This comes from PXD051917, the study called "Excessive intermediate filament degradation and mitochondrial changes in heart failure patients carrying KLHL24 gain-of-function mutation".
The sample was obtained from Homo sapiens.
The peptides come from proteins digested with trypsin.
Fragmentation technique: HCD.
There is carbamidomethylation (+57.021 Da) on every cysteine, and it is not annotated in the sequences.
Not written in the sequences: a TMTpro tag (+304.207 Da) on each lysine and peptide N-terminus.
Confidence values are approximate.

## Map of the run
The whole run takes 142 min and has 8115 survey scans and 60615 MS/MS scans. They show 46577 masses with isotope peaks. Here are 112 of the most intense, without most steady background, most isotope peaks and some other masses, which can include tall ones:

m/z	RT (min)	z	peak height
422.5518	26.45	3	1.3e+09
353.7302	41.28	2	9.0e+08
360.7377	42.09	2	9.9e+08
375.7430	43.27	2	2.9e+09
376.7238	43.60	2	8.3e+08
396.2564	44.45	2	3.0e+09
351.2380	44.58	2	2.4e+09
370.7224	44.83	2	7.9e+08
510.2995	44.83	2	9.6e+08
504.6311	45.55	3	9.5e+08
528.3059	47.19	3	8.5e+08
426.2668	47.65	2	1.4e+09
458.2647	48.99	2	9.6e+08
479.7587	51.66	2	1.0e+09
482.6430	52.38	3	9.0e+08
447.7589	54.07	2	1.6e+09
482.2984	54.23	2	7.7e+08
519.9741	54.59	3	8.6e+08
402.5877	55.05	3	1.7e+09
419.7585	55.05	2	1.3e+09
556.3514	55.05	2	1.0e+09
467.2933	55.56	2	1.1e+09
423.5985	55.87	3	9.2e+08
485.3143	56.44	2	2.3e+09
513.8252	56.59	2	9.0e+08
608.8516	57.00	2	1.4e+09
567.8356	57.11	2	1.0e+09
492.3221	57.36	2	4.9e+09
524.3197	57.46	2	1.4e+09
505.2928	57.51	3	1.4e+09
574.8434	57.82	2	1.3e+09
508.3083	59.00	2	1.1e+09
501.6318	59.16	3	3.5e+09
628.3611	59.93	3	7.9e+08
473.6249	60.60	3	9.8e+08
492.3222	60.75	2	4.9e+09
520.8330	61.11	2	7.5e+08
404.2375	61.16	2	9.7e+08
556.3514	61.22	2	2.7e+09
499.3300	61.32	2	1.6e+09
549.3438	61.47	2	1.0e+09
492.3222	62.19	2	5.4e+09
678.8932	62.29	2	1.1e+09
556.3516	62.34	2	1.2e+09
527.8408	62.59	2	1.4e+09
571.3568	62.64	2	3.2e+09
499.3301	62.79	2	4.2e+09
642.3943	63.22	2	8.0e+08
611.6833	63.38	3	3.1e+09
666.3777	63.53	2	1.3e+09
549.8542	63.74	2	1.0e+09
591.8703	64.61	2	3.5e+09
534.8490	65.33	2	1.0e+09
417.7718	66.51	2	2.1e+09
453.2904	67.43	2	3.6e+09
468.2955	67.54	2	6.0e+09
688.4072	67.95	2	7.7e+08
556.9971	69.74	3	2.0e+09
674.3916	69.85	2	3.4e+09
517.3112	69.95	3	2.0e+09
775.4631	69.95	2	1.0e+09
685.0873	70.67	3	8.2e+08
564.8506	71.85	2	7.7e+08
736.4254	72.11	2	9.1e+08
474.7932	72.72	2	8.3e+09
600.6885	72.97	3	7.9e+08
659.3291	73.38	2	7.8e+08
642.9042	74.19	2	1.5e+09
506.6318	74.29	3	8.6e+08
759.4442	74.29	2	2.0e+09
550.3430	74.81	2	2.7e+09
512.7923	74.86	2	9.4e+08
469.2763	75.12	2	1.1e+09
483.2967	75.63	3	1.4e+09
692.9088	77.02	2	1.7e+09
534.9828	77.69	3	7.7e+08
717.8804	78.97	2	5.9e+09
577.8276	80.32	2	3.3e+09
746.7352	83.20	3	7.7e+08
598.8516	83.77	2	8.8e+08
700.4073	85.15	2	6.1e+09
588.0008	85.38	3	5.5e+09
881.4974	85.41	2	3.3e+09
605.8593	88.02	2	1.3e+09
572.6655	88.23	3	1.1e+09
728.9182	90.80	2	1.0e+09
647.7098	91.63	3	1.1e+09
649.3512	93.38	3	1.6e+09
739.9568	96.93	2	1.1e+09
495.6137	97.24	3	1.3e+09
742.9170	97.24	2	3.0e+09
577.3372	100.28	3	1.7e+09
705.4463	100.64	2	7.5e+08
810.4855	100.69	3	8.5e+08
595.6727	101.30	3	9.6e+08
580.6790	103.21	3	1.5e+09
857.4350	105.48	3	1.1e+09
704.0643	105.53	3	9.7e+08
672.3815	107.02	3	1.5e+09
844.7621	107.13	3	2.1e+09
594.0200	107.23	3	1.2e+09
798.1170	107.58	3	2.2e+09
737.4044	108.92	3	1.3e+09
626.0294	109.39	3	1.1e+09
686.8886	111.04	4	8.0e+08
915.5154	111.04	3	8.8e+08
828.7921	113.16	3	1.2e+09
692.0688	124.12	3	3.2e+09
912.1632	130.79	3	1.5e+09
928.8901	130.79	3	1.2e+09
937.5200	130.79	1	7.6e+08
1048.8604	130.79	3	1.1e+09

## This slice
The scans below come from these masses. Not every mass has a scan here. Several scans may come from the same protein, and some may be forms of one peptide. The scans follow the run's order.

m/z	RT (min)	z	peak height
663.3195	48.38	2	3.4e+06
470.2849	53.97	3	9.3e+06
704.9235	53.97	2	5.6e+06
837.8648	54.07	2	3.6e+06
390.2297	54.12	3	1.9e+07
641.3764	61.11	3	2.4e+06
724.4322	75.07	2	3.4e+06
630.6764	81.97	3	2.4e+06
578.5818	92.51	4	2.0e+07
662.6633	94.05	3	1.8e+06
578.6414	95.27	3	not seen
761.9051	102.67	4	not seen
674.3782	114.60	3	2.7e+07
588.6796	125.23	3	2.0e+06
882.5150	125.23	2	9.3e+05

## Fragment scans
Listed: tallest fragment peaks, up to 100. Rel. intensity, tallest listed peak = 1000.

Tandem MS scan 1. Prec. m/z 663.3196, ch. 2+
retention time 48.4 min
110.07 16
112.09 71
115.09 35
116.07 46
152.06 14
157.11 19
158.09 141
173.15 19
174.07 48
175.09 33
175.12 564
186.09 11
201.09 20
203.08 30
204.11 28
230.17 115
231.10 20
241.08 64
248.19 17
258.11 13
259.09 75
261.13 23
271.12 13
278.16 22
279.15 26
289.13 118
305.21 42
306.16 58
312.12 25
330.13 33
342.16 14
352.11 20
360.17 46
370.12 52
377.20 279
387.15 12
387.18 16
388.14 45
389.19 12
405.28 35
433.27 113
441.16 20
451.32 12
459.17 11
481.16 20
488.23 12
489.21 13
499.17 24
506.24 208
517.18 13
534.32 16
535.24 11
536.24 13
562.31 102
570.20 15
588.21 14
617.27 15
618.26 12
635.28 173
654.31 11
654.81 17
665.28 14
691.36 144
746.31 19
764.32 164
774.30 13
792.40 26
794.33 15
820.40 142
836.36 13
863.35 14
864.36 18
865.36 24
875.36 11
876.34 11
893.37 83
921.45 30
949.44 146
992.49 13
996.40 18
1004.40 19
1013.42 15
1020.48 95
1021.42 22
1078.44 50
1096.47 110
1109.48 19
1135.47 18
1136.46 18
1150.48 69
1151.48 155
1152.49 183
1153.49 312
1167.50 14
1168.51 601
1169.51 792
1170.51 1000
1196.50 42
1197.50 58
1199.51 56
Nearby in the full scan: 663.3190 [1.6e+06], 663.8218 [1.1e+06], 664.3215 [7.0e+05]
Proposed sequence: QEEEEAMR - 0.99
Marked peaks: 175.12: y1, 306.16: y2, 377.20: y3, 506.24: y4, 635.28: y5, 764.32: y6, 893.37: y7, 433.27: b1, 562.31: b2, 691.36: b3, 820.40: b4, 949.44: b5, 1020.48: b6, 157.11: y1-H2O, 158.09: y1-NH3, 289.13: y2-NH3, 360.17: y3-NH3, 488.23: y4-H2O, 489.21: y4-NH3, 617.27: y5-H2O, 618.26: y5-NH3, 746.31: y6-H2O, 875.36: y7-H2O, 876.34: y7-NH3, 405.28: a1, 534.32: a2, 792.40: a4, 921.45: a5, 992.49: a6, 654.31: prec-H2O++, 654.81: prec-NH3++, 312.12: int. EEA-H2O, 330.13: int. EEA, 370.12: int. EEE-H2O, 388.14: int. EEE, 459.17: int. EEEA, 517.18: int. EEEE, 112.09: Imm-R-NH3, 305.21: whole tag

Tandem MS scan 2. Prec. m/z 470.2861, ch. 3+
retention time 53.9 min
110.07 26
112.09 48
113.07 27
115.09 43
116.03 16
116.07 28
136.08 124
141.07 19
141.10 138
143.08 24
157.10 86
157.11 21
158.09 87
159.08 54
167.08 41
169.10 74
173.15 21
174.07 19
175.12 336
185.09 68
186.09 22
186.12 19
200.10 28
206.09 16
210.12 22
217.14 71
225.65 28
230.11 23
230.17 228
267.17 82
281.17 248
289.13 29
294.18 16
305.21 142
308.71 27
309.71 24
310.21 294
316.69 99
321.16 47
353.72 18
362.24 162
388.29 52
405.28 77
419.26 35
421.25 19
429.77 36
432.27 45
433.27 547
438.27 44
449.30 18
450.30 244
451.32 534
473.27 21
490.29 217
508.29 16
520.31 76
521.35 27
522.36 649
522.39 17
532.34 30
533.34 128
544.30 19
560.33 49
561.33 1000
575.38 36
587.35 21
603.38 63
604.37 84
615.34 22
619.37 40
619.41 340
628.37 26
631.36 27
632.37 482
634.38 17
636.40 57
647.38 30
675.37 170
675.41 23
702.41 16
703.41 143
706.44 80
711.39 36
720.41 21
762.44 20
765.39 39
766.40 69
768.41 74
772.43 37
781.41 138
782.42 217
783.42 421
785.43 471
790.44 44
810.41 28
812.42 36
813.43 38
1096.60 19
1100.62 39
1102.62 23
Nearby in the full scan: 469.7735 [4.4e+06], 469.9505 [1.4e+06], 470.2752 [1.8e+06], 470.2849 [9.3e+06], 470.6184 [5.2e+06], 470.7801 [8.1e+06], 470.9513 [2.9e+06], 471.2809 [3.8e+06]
Proposed sequence: GAQAASPAK - 0.99
Marked peaks: 451.32: y1, 522.36: y2, 619.41: y3, 310.21: y3++, 706.44: y4, 353.72: y4++, 362.24: b1, 433.27: b2, 561.33: b3, 632.37: b4, 703.41: b5, 790.44: b6, 544.30: b3-NH3, 615.34: b4-NH3, 772.43: b6-H2O, 405.28: a2, 533.34: a3, 604.37: a4, 675.41: a5, 762.44: a6, 115.09: int. AA-CO, 141.07: int. AS-H2O, 141.10: int. PA-CO, 143.08: int. AA, 157.10: int. SP-CO, 159.08: int. AS, 167.08: int. SP-H2O, 169.10: int. PA, 185.09: int. SP, 200.10: int. AQ, 230.11: int. AAS, 305.21: whole tag

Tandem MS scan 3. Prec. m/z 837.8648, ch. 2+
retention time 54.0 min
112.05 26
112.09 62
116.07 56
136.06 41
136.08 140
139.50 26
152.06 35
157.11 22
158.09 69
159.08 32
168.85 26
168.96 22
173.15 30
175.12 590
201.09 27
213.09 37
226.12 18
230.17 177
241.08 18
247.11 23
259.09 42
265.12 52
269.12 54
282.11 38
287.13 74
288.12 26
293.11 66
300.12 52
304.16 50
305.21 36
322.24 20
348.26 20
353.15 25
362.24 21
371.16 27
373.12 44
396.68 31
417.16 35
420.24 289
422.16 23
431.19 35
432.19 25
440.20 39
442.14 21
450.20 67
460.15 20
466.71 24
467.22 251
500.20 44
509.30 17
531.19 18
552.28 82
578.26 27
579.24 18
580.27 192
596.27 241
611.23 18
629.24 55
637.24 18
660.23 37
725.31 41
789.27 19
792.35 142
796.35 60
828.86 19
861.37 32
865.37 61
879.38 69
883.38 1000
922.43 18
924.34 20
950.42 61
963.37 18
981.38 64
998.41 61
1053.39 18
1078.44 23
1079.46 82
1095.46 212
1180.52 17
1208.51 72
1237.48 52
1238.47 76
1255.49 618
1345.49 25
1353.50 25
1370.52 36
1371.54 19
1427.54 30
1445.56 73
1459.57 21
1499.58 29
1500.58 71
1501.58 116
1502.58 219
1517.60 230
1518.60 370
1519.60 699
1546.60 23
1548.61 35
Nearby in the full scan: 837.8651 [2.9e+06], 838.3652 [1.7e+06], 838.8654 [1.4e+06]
Proposed sequence: DCPDSAEEYER - 0.99
Marked peaks: 175.12: y1, 304.16: y2, 467.22: y3, 596.27: y4, 725.31: y5, 796.35: y6, 883.38: y7, 998.41: y8, 1095.46: y9, 1255.49: y10, 420.24: b1, 580.27: b2, 792.35: b4, 879.38: b5, 950.42: b6, 1079.46: b7, 1208.51: b8, 157.11: y1-H2O, 158.09: y1-NH3, 287.13: y2-NH3, 450.20: y3-NH3, 578.26: y4-H2O, 579.24: y4-NH3, 865.37: y7-H2O, 981.38: y8-NH3, 1078.44: y9-NH3, 1237.48: y10-H2O, 1238.47: y10-NH3, 861.37: b5-H2O, 552.28: a2, 922.43: a6, 1180.52: a8, 828.86: prec-H2O++, 159.08: int. SA, 201.09: int. AE, 213.09: int. PD, 241.08: int. EE-H2O, 259.09: int. EE, 265.12: int. EY-CO, 282.11: int. PDS-H2O, 288.12: int. SAE, 293.11: int. EY, 300.12: int. PDS, 371.16: int. PDSA, 373.12: int. CPD, 417.16: int. SAEE, 422.16: int. EEY, 460.15: int. CPDS, 500.20: int. PDSAE, 629.24: int. PDSAEE, 112.09: Imm-R-NH3, 136.08: Imm-Y, 305.21: whole tag

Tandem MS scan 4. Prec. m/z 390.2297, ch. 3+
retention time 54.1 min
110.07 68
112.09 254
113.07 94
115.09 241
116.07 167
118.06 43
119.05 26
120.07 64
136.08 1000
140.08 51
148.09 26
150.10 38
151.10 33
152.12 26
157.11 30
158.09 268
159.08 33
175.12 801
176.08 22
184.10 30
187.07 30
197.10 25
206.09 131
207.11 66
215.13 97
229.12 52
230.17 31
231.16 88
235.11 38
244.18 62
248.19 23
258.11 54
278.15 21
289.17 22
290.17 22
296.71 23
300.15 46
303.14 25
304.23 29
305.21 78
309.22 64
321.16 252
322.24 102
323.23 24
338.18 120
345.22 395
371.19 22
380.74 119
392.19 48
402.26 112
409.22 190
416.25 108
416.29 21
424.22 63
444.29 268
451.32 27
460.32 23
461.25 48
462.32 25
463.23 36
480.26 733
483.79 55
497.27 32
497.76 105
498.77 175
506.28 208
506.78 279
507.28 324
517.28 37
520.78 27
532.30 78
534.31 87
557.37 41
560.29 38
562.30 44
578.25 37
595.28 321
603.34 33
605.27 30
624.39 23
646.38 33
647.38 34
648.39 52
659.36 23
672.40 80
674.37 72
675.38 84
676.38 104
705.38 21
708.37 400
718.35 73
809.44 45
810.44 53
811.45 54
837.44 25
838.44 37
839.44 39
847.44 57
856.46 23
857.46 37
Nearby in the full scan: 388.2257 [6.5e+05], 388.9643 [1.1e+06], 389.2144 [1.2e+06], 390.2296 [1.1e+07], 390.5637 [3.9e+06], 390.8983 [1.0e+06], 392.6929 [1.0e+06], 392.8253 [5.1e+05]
Proposed sequence: RLDAAYR - 0.99
Marked peaks: 175.12: y1, 338.18: y2, 409.22: y3, 480.26: y4, 595.28: y5, 708.37: y6, 231.16: b1++, 345.22: b3++, 380.74: b4++, 416.25: b5++, 157.11: y1-H2O, 158.09: y1-NH3, 321.16: y2-NH3, 392.19: y3-NH3, 463.23: y4-NH3, 578.25: y5-NH3, 557.37: b2-NH3, 672.40: b3-NH3, 159.08: int. DA-CO, 187.07: int. DA, 207.11: int. AY-CO, 229.12: int. LD, 235.11: int. AY, 258.11: int. DAA, 300.15: int. LDA, 371.19: int. LDAA, 112.09: Imm-R-NH3, 136.08: Imm-Y, 305.21: whole tag

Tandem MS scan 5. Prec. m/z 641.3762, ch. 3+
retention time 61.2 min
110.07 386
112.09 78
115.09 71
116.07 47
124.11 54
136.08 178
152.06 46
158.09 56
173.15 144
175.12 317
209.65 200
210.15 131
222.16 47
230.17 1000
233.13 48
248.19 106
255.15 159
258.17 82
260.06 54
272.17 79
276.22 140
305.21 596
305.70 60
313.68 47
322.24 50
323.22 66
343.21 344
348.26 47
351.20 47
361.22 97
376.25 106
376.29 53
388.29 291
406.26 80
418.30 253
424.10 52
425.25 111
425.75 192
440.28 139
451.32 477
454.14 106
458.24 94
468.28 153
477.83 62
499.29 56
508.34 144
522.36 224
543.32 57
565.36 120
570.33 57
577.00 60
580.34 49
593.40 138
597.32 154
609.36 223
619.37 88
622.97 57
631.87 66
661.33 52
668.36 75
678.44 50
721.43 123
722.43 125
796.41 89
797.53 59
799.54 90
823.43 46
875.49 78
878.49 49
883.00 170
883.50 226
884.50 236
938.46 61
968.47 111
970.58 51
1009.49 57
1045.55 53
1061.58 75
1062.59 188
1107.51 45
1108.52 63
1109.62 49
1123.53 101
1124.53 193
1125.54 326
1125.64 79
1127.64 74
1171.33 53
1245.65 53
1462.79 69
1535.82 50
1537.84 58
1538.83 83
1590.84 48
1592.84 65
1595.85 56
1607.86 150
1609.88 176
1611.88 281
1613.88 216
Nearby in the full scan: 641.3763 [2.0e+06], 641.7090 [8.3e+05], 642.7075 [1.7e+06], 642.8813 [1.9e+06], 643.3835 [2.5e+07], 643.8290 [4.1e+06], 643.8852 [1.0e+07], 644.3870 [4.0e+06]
Proposed sequence: YEAQGDKAK - 0.90
Marked peaks: 451.32: y1, 522.36: y2, 477.83: y3++, 468.28: b1, 597.32: b2, 668.36: b3, 796.41: b4, 968.47: b6, 619.37: y6-NH3++, 440.28: a1, 136.08: Imm-Y, 305.21: whole tag

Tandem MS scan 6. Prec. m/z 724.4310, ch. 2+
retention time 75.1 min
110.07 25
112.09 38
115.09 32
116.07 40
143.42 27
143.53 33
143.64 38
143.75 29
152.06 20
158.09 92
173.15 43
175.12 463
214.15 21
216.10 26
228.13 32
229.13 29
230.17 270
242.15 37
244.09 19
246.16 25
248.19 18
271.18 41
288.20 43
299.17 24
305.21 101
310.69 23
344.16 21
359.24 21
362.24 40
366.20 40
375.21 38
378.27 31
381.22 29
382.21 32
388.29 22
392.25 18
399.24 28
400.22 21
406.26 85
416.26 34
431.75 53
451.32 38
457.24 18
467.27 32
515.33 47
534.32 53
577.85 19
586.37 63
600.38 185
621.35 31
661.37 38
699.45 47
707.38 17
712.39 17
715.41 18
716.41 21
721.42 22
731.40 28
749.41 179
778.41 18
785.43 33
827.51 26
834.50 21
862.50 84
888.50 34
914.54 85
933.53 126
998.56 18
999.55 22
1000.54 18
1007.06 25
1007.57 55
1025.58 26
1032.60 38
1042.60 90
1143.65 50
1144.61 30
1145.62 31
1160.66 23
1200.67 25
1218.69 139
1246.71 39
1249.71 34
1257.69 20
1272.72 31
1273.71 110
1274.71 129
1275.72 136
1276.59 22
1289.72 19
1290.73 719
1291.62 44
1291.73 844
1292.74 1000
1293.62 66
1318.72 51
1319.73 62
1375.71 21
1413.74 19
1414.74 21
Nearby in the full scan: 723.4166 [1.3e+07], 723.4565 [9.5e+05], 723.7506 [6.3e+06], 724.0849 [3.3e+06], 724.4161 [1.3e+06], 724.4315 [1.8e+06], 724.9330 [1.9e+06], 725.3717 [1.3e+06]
Proposed sequence: TQSQLAVQIR - 0.99
Marked peaks: 175.12: y1, 288.20: y2, 416.26: y3, 515.33: y4, 586.37: y5, 699.45: y6, 827.51: y7, 914.54: y8, 1042.60: y9, 406.26: b1, 534.32: b2, 621.35: b3, 749.41: b4, 862.50: b5, 933.53: b6, 1032.60: b7, 1160.66: b8, 158.09: y1-NH3, 271.18: y2-NH3, 399.24: y3-NH3, 1025.58: y9-NH3, 731.40: b4-H2O, 378.27: a1, 721.42: a4, 834.50: a5, 299.17: int. AVQ, 344.16: int. QSQ, 400.22: int. SQLA, 457.24: int. QSQL, 112.09: Imm-R-NH3, 305.21: whole tag

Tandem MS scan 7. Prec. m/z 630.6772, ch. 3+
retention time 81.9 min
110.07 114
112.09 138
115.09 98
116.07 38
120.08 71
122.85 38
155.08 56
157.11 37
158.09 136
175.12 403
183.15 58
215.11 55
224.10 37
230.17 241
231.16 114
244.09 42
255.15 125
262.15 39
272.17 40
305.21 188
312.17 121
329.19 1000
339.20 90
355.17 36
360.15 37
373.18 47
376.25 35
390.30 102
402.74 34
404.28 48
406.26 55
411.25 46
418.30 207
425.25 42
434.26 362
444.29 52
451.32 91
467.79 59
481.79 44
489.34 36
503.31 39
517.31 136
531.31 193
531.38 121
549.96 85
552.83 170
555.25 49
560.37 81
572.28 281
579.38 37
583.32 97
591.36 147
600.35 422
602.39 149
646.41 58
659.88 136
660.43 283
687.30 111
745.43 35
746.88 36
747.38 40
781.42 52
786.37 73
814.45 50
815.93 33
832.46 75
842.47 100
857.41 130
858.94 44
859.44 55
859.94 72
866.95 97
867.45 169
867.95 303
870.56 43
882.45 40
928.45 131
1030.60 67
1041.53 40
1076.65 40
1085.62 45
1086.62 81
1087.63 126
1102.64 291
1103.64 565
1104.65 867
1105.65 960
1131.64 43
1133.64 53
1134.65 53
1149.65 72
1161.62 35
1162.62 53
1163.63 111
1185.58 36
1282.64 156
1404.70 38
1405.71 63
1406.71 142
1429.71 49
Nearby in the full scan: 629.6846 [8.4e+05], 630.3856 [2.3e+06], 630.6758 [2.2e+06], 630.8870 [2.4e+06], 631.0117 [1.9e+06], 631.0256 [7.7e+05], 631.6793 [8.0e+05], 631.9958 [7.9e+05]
Proposed sequence: RFPGSLAAVDQDGPR - 0.99
Marked peaks: 175.12: y1, 272.17: y2, 329.19: y3, 572.28: y5, 687.30: y6, 786.37: y7, 857.41: y8, 928.45: y9, 1041.53: y10, 1185.58: y12, 1282.64: y13, 1429.71: y14, 231.16: b1++, 425.25: b5++, 481.79: b6++, 517.31: b7++, 1104.65: b8, 552.83: b8++, 659.88: b10++, 781.42: b12++, 157.11: y1-H2O, 158.09: y1-NH3, 255.15: y2-NH3, 312.17: y3-NH3, 555.25: y5-NH3, 591.36: b2-NH3, 745.43: b4-NH3, 832.46: b5-NH3, 1087.63: b8-NH3, 1076.65: a8, 112.09: Imm-R-NH3, 120.08: Imm-F, 305.21: whole tag, 1105.65: b8 iso1
Likely also present: IIEPIQSR [z=2] - 262.15: y2, 531.38: b2, 600.35: y5, 660.43: b3, 842.47: y7, 870.56: b5

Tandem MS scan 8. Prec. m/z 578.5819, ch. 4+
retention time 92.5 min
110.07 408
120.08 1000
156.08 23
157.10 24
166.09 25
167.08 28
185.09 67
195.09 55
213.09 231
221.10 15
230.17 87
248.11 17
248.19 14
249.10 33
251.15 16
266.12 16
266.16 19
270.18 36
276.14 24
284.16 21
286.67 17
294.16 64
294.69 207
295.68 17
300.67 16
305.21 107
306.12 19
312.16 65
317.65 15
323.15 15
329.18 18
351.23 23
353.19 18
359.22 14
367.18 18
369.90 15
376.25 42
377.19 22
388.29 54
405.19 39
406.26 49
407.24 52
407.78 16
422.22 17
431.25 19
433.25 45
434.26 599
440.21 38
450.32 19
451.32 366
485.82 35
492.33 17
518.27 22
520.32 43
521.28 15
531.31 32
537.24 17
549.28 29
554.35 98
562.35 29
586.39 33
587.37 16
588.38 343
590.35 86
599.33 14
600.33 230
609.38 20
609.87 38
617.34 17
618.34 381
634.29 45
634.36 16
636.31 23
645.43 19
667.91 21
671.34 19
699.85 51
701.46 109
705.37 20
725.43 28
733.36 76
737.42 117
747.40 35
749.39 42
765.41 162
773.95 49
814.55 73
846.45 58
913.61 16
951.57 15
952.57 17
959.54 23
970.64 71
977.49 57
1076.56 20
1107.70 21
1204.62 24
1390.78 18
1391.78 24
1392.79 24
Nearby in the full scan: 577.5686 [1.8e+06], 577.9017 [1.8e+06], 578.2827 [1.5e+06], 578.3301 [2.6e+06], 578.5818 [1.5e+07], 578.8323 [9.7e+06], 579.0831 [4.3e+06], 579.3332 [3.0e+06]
Proposed sequence: EPSFPDVQHGVLIHK - 0.99
Marked peaks: 451.32: y1, 588.38: y2, 294.69: y2++, 701.46: y3, 351.23: y3++, 814.55: y4, 407.78: y4++, 913.61: y5, 970.64: y6, 485.82: y6++, 1107.70: y7, 554.35: y7++, 369.90: y7+++, 667.91: y9++, 725.43: y10++, 773.95: y11++, 434.26: b1, 531.31: b2, 618.34: b3, 765.41: b4, 977.49: b6, 1076.56: b7, 1204.62: b8, 671.34: b9++, 699.85: b10++, 749.39: b11++, 609.87: y8-NH3++, 600.33: b3-H2O, 747.40: b4-H2O, 406.26: a1, 590.35: a3, 737.42: a4, 157.10: int. GV, 167.08: int. PS-H2O, 185.09: int. PS, 195.09: int. HG, 213.09: int. PD, 251.15: int. IH, 266.12: int. QH, 270.18: int. GVL, 294.16: int. HGV, 312.16: int. PDV, 323.15: int. QHG, 407.24: int. HGVL, 422.22: int. VQHG, 440.21: int. PDVQ, 634.29: int. PDVQHG, 110.07: Imm-H, 120.08: Imm-F, 305.21: whole tag

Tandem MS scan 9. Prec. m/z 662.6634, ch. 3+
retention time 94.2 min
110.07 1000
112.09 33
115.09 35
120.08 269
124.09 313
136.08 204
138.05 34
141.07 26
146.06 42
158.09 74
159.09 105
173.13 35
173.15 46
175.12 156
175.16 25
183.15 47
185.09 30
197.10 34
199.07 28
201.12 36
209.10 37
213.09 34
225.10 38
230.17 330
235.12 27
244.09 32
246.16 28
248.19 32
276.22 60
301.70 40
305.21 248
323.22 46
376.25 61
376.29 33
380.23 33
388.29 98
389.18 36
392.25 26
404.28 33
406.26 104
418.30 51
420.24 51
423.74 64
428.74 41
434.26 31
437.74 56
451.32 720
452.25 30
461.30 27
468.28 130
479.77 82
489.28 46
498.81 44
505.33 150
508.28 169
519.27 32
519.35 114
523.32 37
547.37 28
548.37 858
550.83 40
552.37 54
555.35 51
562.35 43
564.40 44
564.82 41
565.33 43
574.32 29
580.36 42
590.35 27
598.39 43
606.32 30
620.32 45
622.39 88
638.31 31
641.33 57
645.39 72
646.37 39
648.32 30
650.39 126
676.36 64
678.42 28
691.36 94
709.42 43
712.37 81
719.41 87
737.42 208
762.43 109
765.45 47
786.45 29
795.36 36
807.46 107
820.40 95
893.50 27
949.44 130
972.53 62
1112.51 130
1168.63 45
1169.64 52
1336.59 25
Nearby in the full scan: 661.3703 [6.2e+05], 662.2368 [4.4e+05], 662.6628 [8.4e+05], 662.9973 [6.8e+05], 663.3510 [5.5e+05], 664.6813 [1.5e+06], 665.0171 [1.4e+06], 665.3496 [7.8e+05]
Proposed sequence: TLMSHYEEAMGLSGR - 0.99
Marked peaks: 175.12: y1, 489.28: y5, 620.32: y6, 691.36: y7, 820.40: y8, 949.44: y9, 1112.51: y10, 1336.59: y12, 406.26: b1, 519.35: b2, 650.39: b3, 737.42: b4, 437.74: b5++, 519.27: b6++, 648.32: b8++, 158.09: y1-NH3, 719.41: b4-H2O, 428.74: b5-H2O++, 622.39: a3, 709.42: a4, 389.18: int. MGLS, 110.07: Imm-H, 112.09: Imm-R-NH3, 136.08: Imm-Y, 305.21: whole tag

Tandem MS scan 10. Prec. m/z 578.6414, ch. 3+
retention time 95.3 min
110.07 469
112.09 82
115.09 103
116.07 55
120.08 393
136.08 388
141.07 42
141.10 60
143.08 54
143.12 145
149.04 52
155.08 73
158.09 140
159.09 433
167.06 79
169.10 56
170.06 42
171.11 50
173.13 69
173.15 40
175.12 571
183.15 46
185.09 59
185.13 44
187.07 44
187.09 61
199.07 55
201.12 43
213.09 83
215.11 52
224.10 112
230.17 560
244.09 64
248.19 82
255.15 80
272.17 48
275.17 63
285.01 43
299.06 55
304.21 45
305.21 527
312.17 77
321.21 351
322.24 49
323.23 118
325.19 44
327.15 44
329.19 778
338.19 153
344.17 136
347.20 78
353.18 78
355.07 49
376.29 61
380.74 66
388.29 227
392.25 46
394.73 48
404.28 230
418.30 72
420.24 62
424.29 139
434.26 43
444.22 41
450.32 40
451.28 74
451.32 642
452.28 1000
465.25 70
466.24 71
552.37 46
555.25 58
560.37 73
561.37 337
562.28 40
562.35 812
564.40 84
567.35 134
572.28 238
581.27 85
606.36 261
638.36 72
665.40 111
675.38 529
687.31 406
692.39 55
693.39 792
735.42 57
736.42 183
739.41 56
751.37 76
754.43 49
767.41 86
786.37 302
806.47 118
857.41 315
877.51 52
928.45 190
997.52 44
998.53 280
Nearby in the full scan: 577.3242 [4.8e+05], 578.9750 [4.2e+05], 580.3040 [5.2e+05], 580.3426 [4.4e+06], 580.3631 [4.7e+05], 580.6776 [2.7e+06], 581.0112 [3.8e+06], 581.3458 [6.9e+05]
Against scan 7, the neutral mass is about 156.11 Da lighter. Recurring here: scan 7's y1, y2, y3, y5, y6, y7, y8 and y9.
Proposed sequence: FPGSLAAVDQDGPR - 0.99
Marked peaks: 175.12: y1, 272.17: y2, 329.19: y3, 444.22: y4, 572.28: y5, 687.31: y6, 786.37: y7, 857.41: y8, 928.45: y9, 452.28: b1, 606.36: b3, 693.39: b4, 806.47: b5, 877.51: b6, 158.09: y1-NH3, 255.15: y2-NH3, 312.17: y3-NH3, 555.25: y5-NH3, 675.38: b4-H2O, 424.29: a1, 665.40: a4, 112.09: Imm-R-NH3, 120.08: Imm-F, 305.21: whole tag

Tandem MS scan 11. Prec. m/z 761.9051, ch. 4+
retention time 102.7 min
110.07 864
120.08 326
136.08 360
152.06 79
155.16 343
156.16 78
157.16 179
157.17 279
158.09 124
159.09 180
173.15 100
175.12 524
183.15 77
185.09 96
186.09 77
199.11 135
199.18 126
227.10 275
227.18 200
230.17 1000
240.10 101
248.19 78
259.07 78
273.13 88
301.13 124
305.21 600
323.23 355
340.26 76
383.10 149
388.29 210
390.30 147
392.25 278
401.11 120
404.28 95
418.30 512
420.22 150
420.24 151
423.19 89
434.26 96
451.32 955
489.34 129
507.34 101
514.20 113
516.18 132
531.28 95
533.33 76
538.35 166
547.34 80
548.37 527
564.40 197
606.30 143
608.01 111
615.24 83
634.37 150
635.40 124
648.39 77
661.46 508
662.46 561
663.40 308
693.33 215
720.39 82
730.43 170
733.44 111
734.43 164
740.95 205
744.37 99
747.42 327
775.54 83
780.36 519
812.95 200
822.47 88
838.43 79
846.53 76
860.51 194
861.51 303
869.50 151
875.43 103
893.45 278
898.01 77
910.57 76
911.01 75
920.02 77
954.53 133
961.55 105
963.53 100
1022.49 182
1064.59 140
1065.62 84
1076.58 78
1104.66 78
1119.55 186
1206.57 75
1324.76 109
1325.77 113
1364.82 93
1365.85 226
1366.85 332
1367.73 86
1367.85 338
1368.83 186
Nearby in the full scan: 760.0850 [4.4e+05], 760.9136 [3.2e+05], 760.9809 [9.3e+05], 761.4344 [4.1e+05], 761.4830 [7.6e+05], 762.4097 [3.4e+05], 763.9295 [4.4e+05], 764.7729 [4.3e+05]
Proposed sequence: DLTVLDHTRPTALTSPELSSWSASR - 0.99
Marked peaks: 175.12: y1, 420.22: y4, 606.30: y5, 693.33: y6, 780.36: y7, 893.45: y8, 1022.49: y9, 1119.55: y10, 1206.57: y11, 420.24: b1, 533.33: b2, 634.37: b3, 733.44: b4, 846.53: b5, 961.55: b6, 812.95: b12++, 869.50: b13++, 920.02: b14++, 963.53: b15++, 1076.58: b17++, 158.09: y1-NH3, 875.43: y8-H2O, 911.01: b14-H2O++, 954.53: b15-H2O++, 392.25: a1, 110.07: Imm-H, 159.09: Imm-W, 305.21: whole tag

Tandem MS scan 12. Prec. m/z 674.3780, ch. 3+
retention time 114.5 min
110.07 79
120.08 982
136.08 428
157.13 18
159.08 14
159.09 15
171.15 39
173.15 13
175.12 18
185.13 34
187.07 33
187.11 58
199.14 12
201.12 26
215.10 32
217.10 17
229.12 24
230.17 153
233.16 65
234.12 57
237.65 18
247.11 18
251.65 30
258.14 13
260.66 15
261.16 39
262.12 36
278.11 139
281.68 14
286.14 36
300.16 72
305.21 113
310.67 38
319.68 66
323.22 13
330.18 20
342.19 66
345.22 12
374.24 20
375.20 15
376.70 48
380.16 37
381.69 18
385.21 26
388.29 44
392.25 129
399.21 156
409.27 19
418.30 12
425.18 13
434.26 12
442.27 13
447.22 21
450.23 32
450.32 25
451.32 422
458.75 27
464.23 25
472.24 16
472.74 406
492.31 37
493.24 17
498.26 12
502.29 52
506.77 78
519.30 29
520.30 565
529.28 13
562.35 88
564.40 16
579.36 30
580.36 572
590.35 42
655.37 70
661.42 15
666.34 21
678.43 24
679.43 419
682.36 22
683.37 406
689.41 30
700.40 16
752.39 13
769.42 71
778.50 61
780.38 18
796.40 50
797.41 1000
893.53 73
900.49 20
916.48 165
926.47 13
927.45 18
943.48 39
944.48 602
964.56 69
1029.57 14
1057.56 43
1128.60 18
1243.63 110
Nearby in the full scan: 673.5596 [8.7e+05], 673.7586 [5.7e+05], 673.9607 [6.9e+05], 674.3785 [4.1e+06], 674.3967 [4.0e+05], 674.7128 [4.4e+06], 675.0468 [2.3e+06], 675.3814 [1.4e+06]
Proposed sequence: SQYNFIADVVEK - 0.99
Marked peaks: 451.32: y1, 580.36: y2, 679.43: y3, 778.50: y4, 893.53: y5, 964.56: y6, 392.25: b1, 520.30: b2, 683.37: b3, 797.41: b4, 944.48: b5, 1057.56: b6, 1128.60: b7, 1243.63: b8, 562.35: y2-H2O, 281.68: y2-H2O++, 661.42: y3-H2O, 502.29: b2-H2O, 666.34: b3-NH3, 780.38: b4-NH3, 926.47: b5-H2O, 927.45: b5-NH3, 492.31: a2, 655.37: a3, 769.42: a4, 916.48: a5, 1029.57: a6, 157.13: int. IA-CO, 159.08: int. AD-CO, 171.15: int. VV-CO, 185.13: int. IA, 187.07: int. AD, 187.11: int. DV-CO, 199.14: int. VV, 201.12: int. VE-CO, 215.10: int. DV, 229.12: int. VE, 233.16: int. FI-CO, 234.12: int. NF-CO, 261.16: int. FI, 262.12: int. NF, 278.11: int. YN, 286.14: int. ADV, 300.16: int. IAD, 375.20: int. NFI, 425.18: int. YNF, 447.22: int. FIAD, 120.08: Imm-F, 136.08: Imm-Y, 305.21: whole tag

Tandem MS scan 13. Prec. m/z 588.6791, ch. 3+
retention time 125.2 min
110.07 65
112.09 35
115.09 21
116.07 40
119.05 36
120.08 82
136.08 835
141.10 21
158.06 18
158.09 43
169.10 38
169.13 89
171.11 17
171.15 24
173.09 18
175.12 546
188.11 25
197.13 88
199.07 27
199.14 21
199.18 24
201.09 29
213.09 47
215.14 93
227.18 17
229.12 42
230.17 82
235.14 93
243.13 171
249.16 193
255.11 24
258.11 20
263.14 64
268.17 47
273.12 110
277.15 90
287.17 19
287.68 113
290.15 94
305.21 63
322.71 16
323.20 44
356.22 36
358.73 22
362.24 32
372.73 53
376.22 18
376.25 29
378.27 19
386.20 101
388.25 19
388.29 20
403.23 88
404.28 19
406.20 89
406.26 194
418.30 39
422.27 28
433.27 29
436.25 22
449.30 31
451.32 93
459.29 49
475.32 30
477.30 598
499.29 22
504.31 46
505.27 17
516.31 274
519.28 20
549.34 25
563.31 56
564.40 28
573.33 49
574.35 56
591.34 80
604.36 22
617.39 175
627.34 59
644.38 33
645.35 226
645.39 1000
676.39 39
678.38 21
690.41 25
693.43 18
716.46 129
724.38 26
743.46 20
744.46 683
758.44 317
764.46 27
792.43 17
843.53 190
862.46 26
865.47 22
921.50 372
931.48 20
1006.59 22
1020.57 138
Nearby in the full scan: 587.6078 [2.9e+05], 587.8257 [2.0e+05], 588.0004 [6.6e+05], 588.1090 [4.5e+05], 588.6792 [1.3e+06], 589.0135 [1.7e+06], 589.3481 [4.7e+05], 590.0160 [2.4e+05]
Proposed sequence: TAPAVVYIEILDR - 0.99
Marked peaks: 175.12: y1, 290.15: y2, 403.23: y3, 516.31: y4, 645.35: y5, 758.44: y6, 921.50: y7, 1020.57: y8, 406.26: b1, 477.30: b2, 574.35: b3, 645.39: b4, 744.46: b5, 843.53: b6, 1006.59: b7, 158.09: y1-NH3, 273.12: y2-NH3, 386.20: y3-NH3, 499.29: y4-NH3, 627.34: y5-H2O, 459.29: b2-H2O, 378.27: a1, 449.30: a2, 617.39: a4, 716.46: a5, 141.10: int. AP-CO, 169.10: int. AP, 171.11: int. AV, 171.15: int. VV-CO, 199.14: int. VV, 199.18: int. IL-CO, 215.14: int. IE-CO, 227.18: int. IL, 229.12: int. LD, 235.14: int. VY-CO, 243.13: int. IE, 249.16: int. YI-CO, 263.14: int. VY, 268.17: int. PAV, 277.15: int. YI, 356.22: int. IEI, 376.22: int. VYI, 406.20: int. YIE, 505.27: int. VYIE, 519.28: int. YIEI, 112.09: Imm-R-NH3, 136.08: Imm-Y, 305.21: whole tag

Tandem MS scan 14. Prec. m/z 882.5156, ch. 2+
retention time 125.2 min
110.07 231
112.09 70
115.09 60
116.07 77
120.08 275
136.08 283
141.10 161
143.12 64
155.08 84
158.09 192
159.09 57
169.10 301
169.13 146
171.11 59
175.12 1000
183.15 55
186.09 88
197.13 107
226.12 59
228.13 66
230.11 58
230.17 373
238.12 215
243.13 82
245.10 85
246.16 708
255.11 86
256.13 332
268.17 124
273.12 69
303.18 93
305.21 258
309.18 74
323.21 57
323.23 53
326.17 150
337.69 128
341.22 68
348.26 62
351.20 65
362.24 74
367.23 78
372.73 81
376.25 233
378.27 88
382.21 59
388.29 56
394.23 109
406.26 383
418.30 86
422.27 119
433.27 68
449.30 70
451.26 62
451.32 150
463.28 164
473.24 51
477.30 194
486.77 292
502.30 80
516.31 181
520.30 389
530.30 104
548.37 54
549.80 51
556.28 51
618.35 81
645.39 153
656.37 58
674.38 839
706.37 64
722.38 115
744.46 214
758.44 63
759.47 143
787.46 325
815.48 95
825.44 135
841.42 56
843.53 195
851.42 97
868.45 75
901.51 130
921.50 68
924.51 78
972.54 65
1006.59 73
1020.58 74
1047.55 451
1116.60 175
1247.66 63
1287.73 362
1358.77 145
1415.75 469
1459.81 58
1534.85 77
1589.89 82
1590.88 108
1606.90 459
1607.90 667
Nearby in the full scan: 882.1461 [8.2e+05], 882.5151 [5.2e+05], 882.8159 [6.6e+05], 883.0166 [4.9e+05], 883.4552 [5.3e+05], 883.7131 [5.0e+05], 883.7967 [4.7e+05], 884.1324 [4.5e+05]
The same neutral mass as scan 13, in a different charge state and at about the same time. Recurring here: that scan's b5, b6, b7, y1, y4, y6, y7 and y8.
Proposed sequence: TAPAVVYIEILDR - 0.99
Marked peaks: 175.12: y1, 516.31: y4, 758.44: y6, 921.50: y7, 1020.58: y8, 1287.73: y11, 1358.77: y12, 406.26: b1, 477.30: b2, 645.39: b4, 744.46: b5, 843.53: b6, 1006.59: b7, 158.09: y1-NH3, 273.12: y2-NH3, 378.27: a1, 449.30: a2, 268.17: int. PAV, 367.23: int. PAVV, 530.30: int. PAVVY, 112.09: Imm-R-NH3, 136.08: Imm-Y, 305.21: whole tag
Likely also present: ASGPGLNASGIPASLPVEFTIDAR [z=3] - 246.16: y2, 463.28: b2, 520.30: b3, 674.38: b5, 722.38: y6, 787.46: b6, 851.42: y7, 901.51: b7, 972.54: b8, 1047.55: y9, 1116.60: b10, 1247.66: y11, 1415.75: y13

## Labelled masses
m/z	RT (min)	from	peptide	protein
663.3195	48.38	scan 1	QEEEEAMR	YTHDF3
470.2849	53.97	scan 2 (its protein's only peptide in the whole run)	GAQAASPAK	PTPN1 (rests on one peptide)
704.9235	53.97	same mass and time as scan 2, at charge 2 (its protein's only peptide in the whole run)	GAQAASPAK	PTPN1 (rests on one peptide)
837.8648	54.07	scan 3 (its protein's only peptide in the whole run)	DCPDSAEEYER	CYFIP1 (rests on one peptide)
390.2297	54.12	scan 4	RLDAAYR	YTHDF3 (or a close relative)
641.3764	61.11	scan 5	YEAQGDKAK	VPS4B
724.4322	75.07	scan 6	TQSQLAVQIR	HTRA2
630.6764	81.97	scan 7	RFPGSLAAVDQDGPR	NUDT14
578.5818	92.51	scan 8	EPSFPDVQHGVLIHK	HTRA2
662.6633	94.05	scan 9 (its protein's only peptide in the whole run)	TLMSHYEEAMGLSGR	NFATC2IP (rests on one peptide)
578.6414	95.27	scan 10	FPGSLAAVDQDGPR	NUDT14
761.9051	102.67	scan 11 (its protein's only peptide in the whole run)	DLTVLDHTRPTALTSPELSSWSASR	KDM4B (rests on one peptide)
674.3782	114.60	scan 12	SQYNFIADVVEK	HTRA2
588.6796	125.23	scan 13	TAPAVVYIEILDR	HTRA2
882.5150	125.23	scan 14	TAPAVVYIEILDR	HTRA2

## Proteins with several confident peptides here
- Scans 1 and 4: 2 peptides of YTH domain-containing family protein 3 (YTHDF3, Q7Z739). These scans cover residues 447-453 and 570-577 of its 585 residues. 1 of the peptides could also come from a close relative.
- Scans 6, 8, 12, 13 and 14: 4 peptides of Serine protease HTRA2, mitochondrial (HTRA2, O43464). These scans cover residues 145-169, 381-395 and 433-442 of its 458 residues.
- Scans 7 and 10: 2 peptides of Uridine diphosphate glucose pyrophosphatase NUDT14 (NUDT14, O95848). These scans cover residues 73-87 of its 222 residues.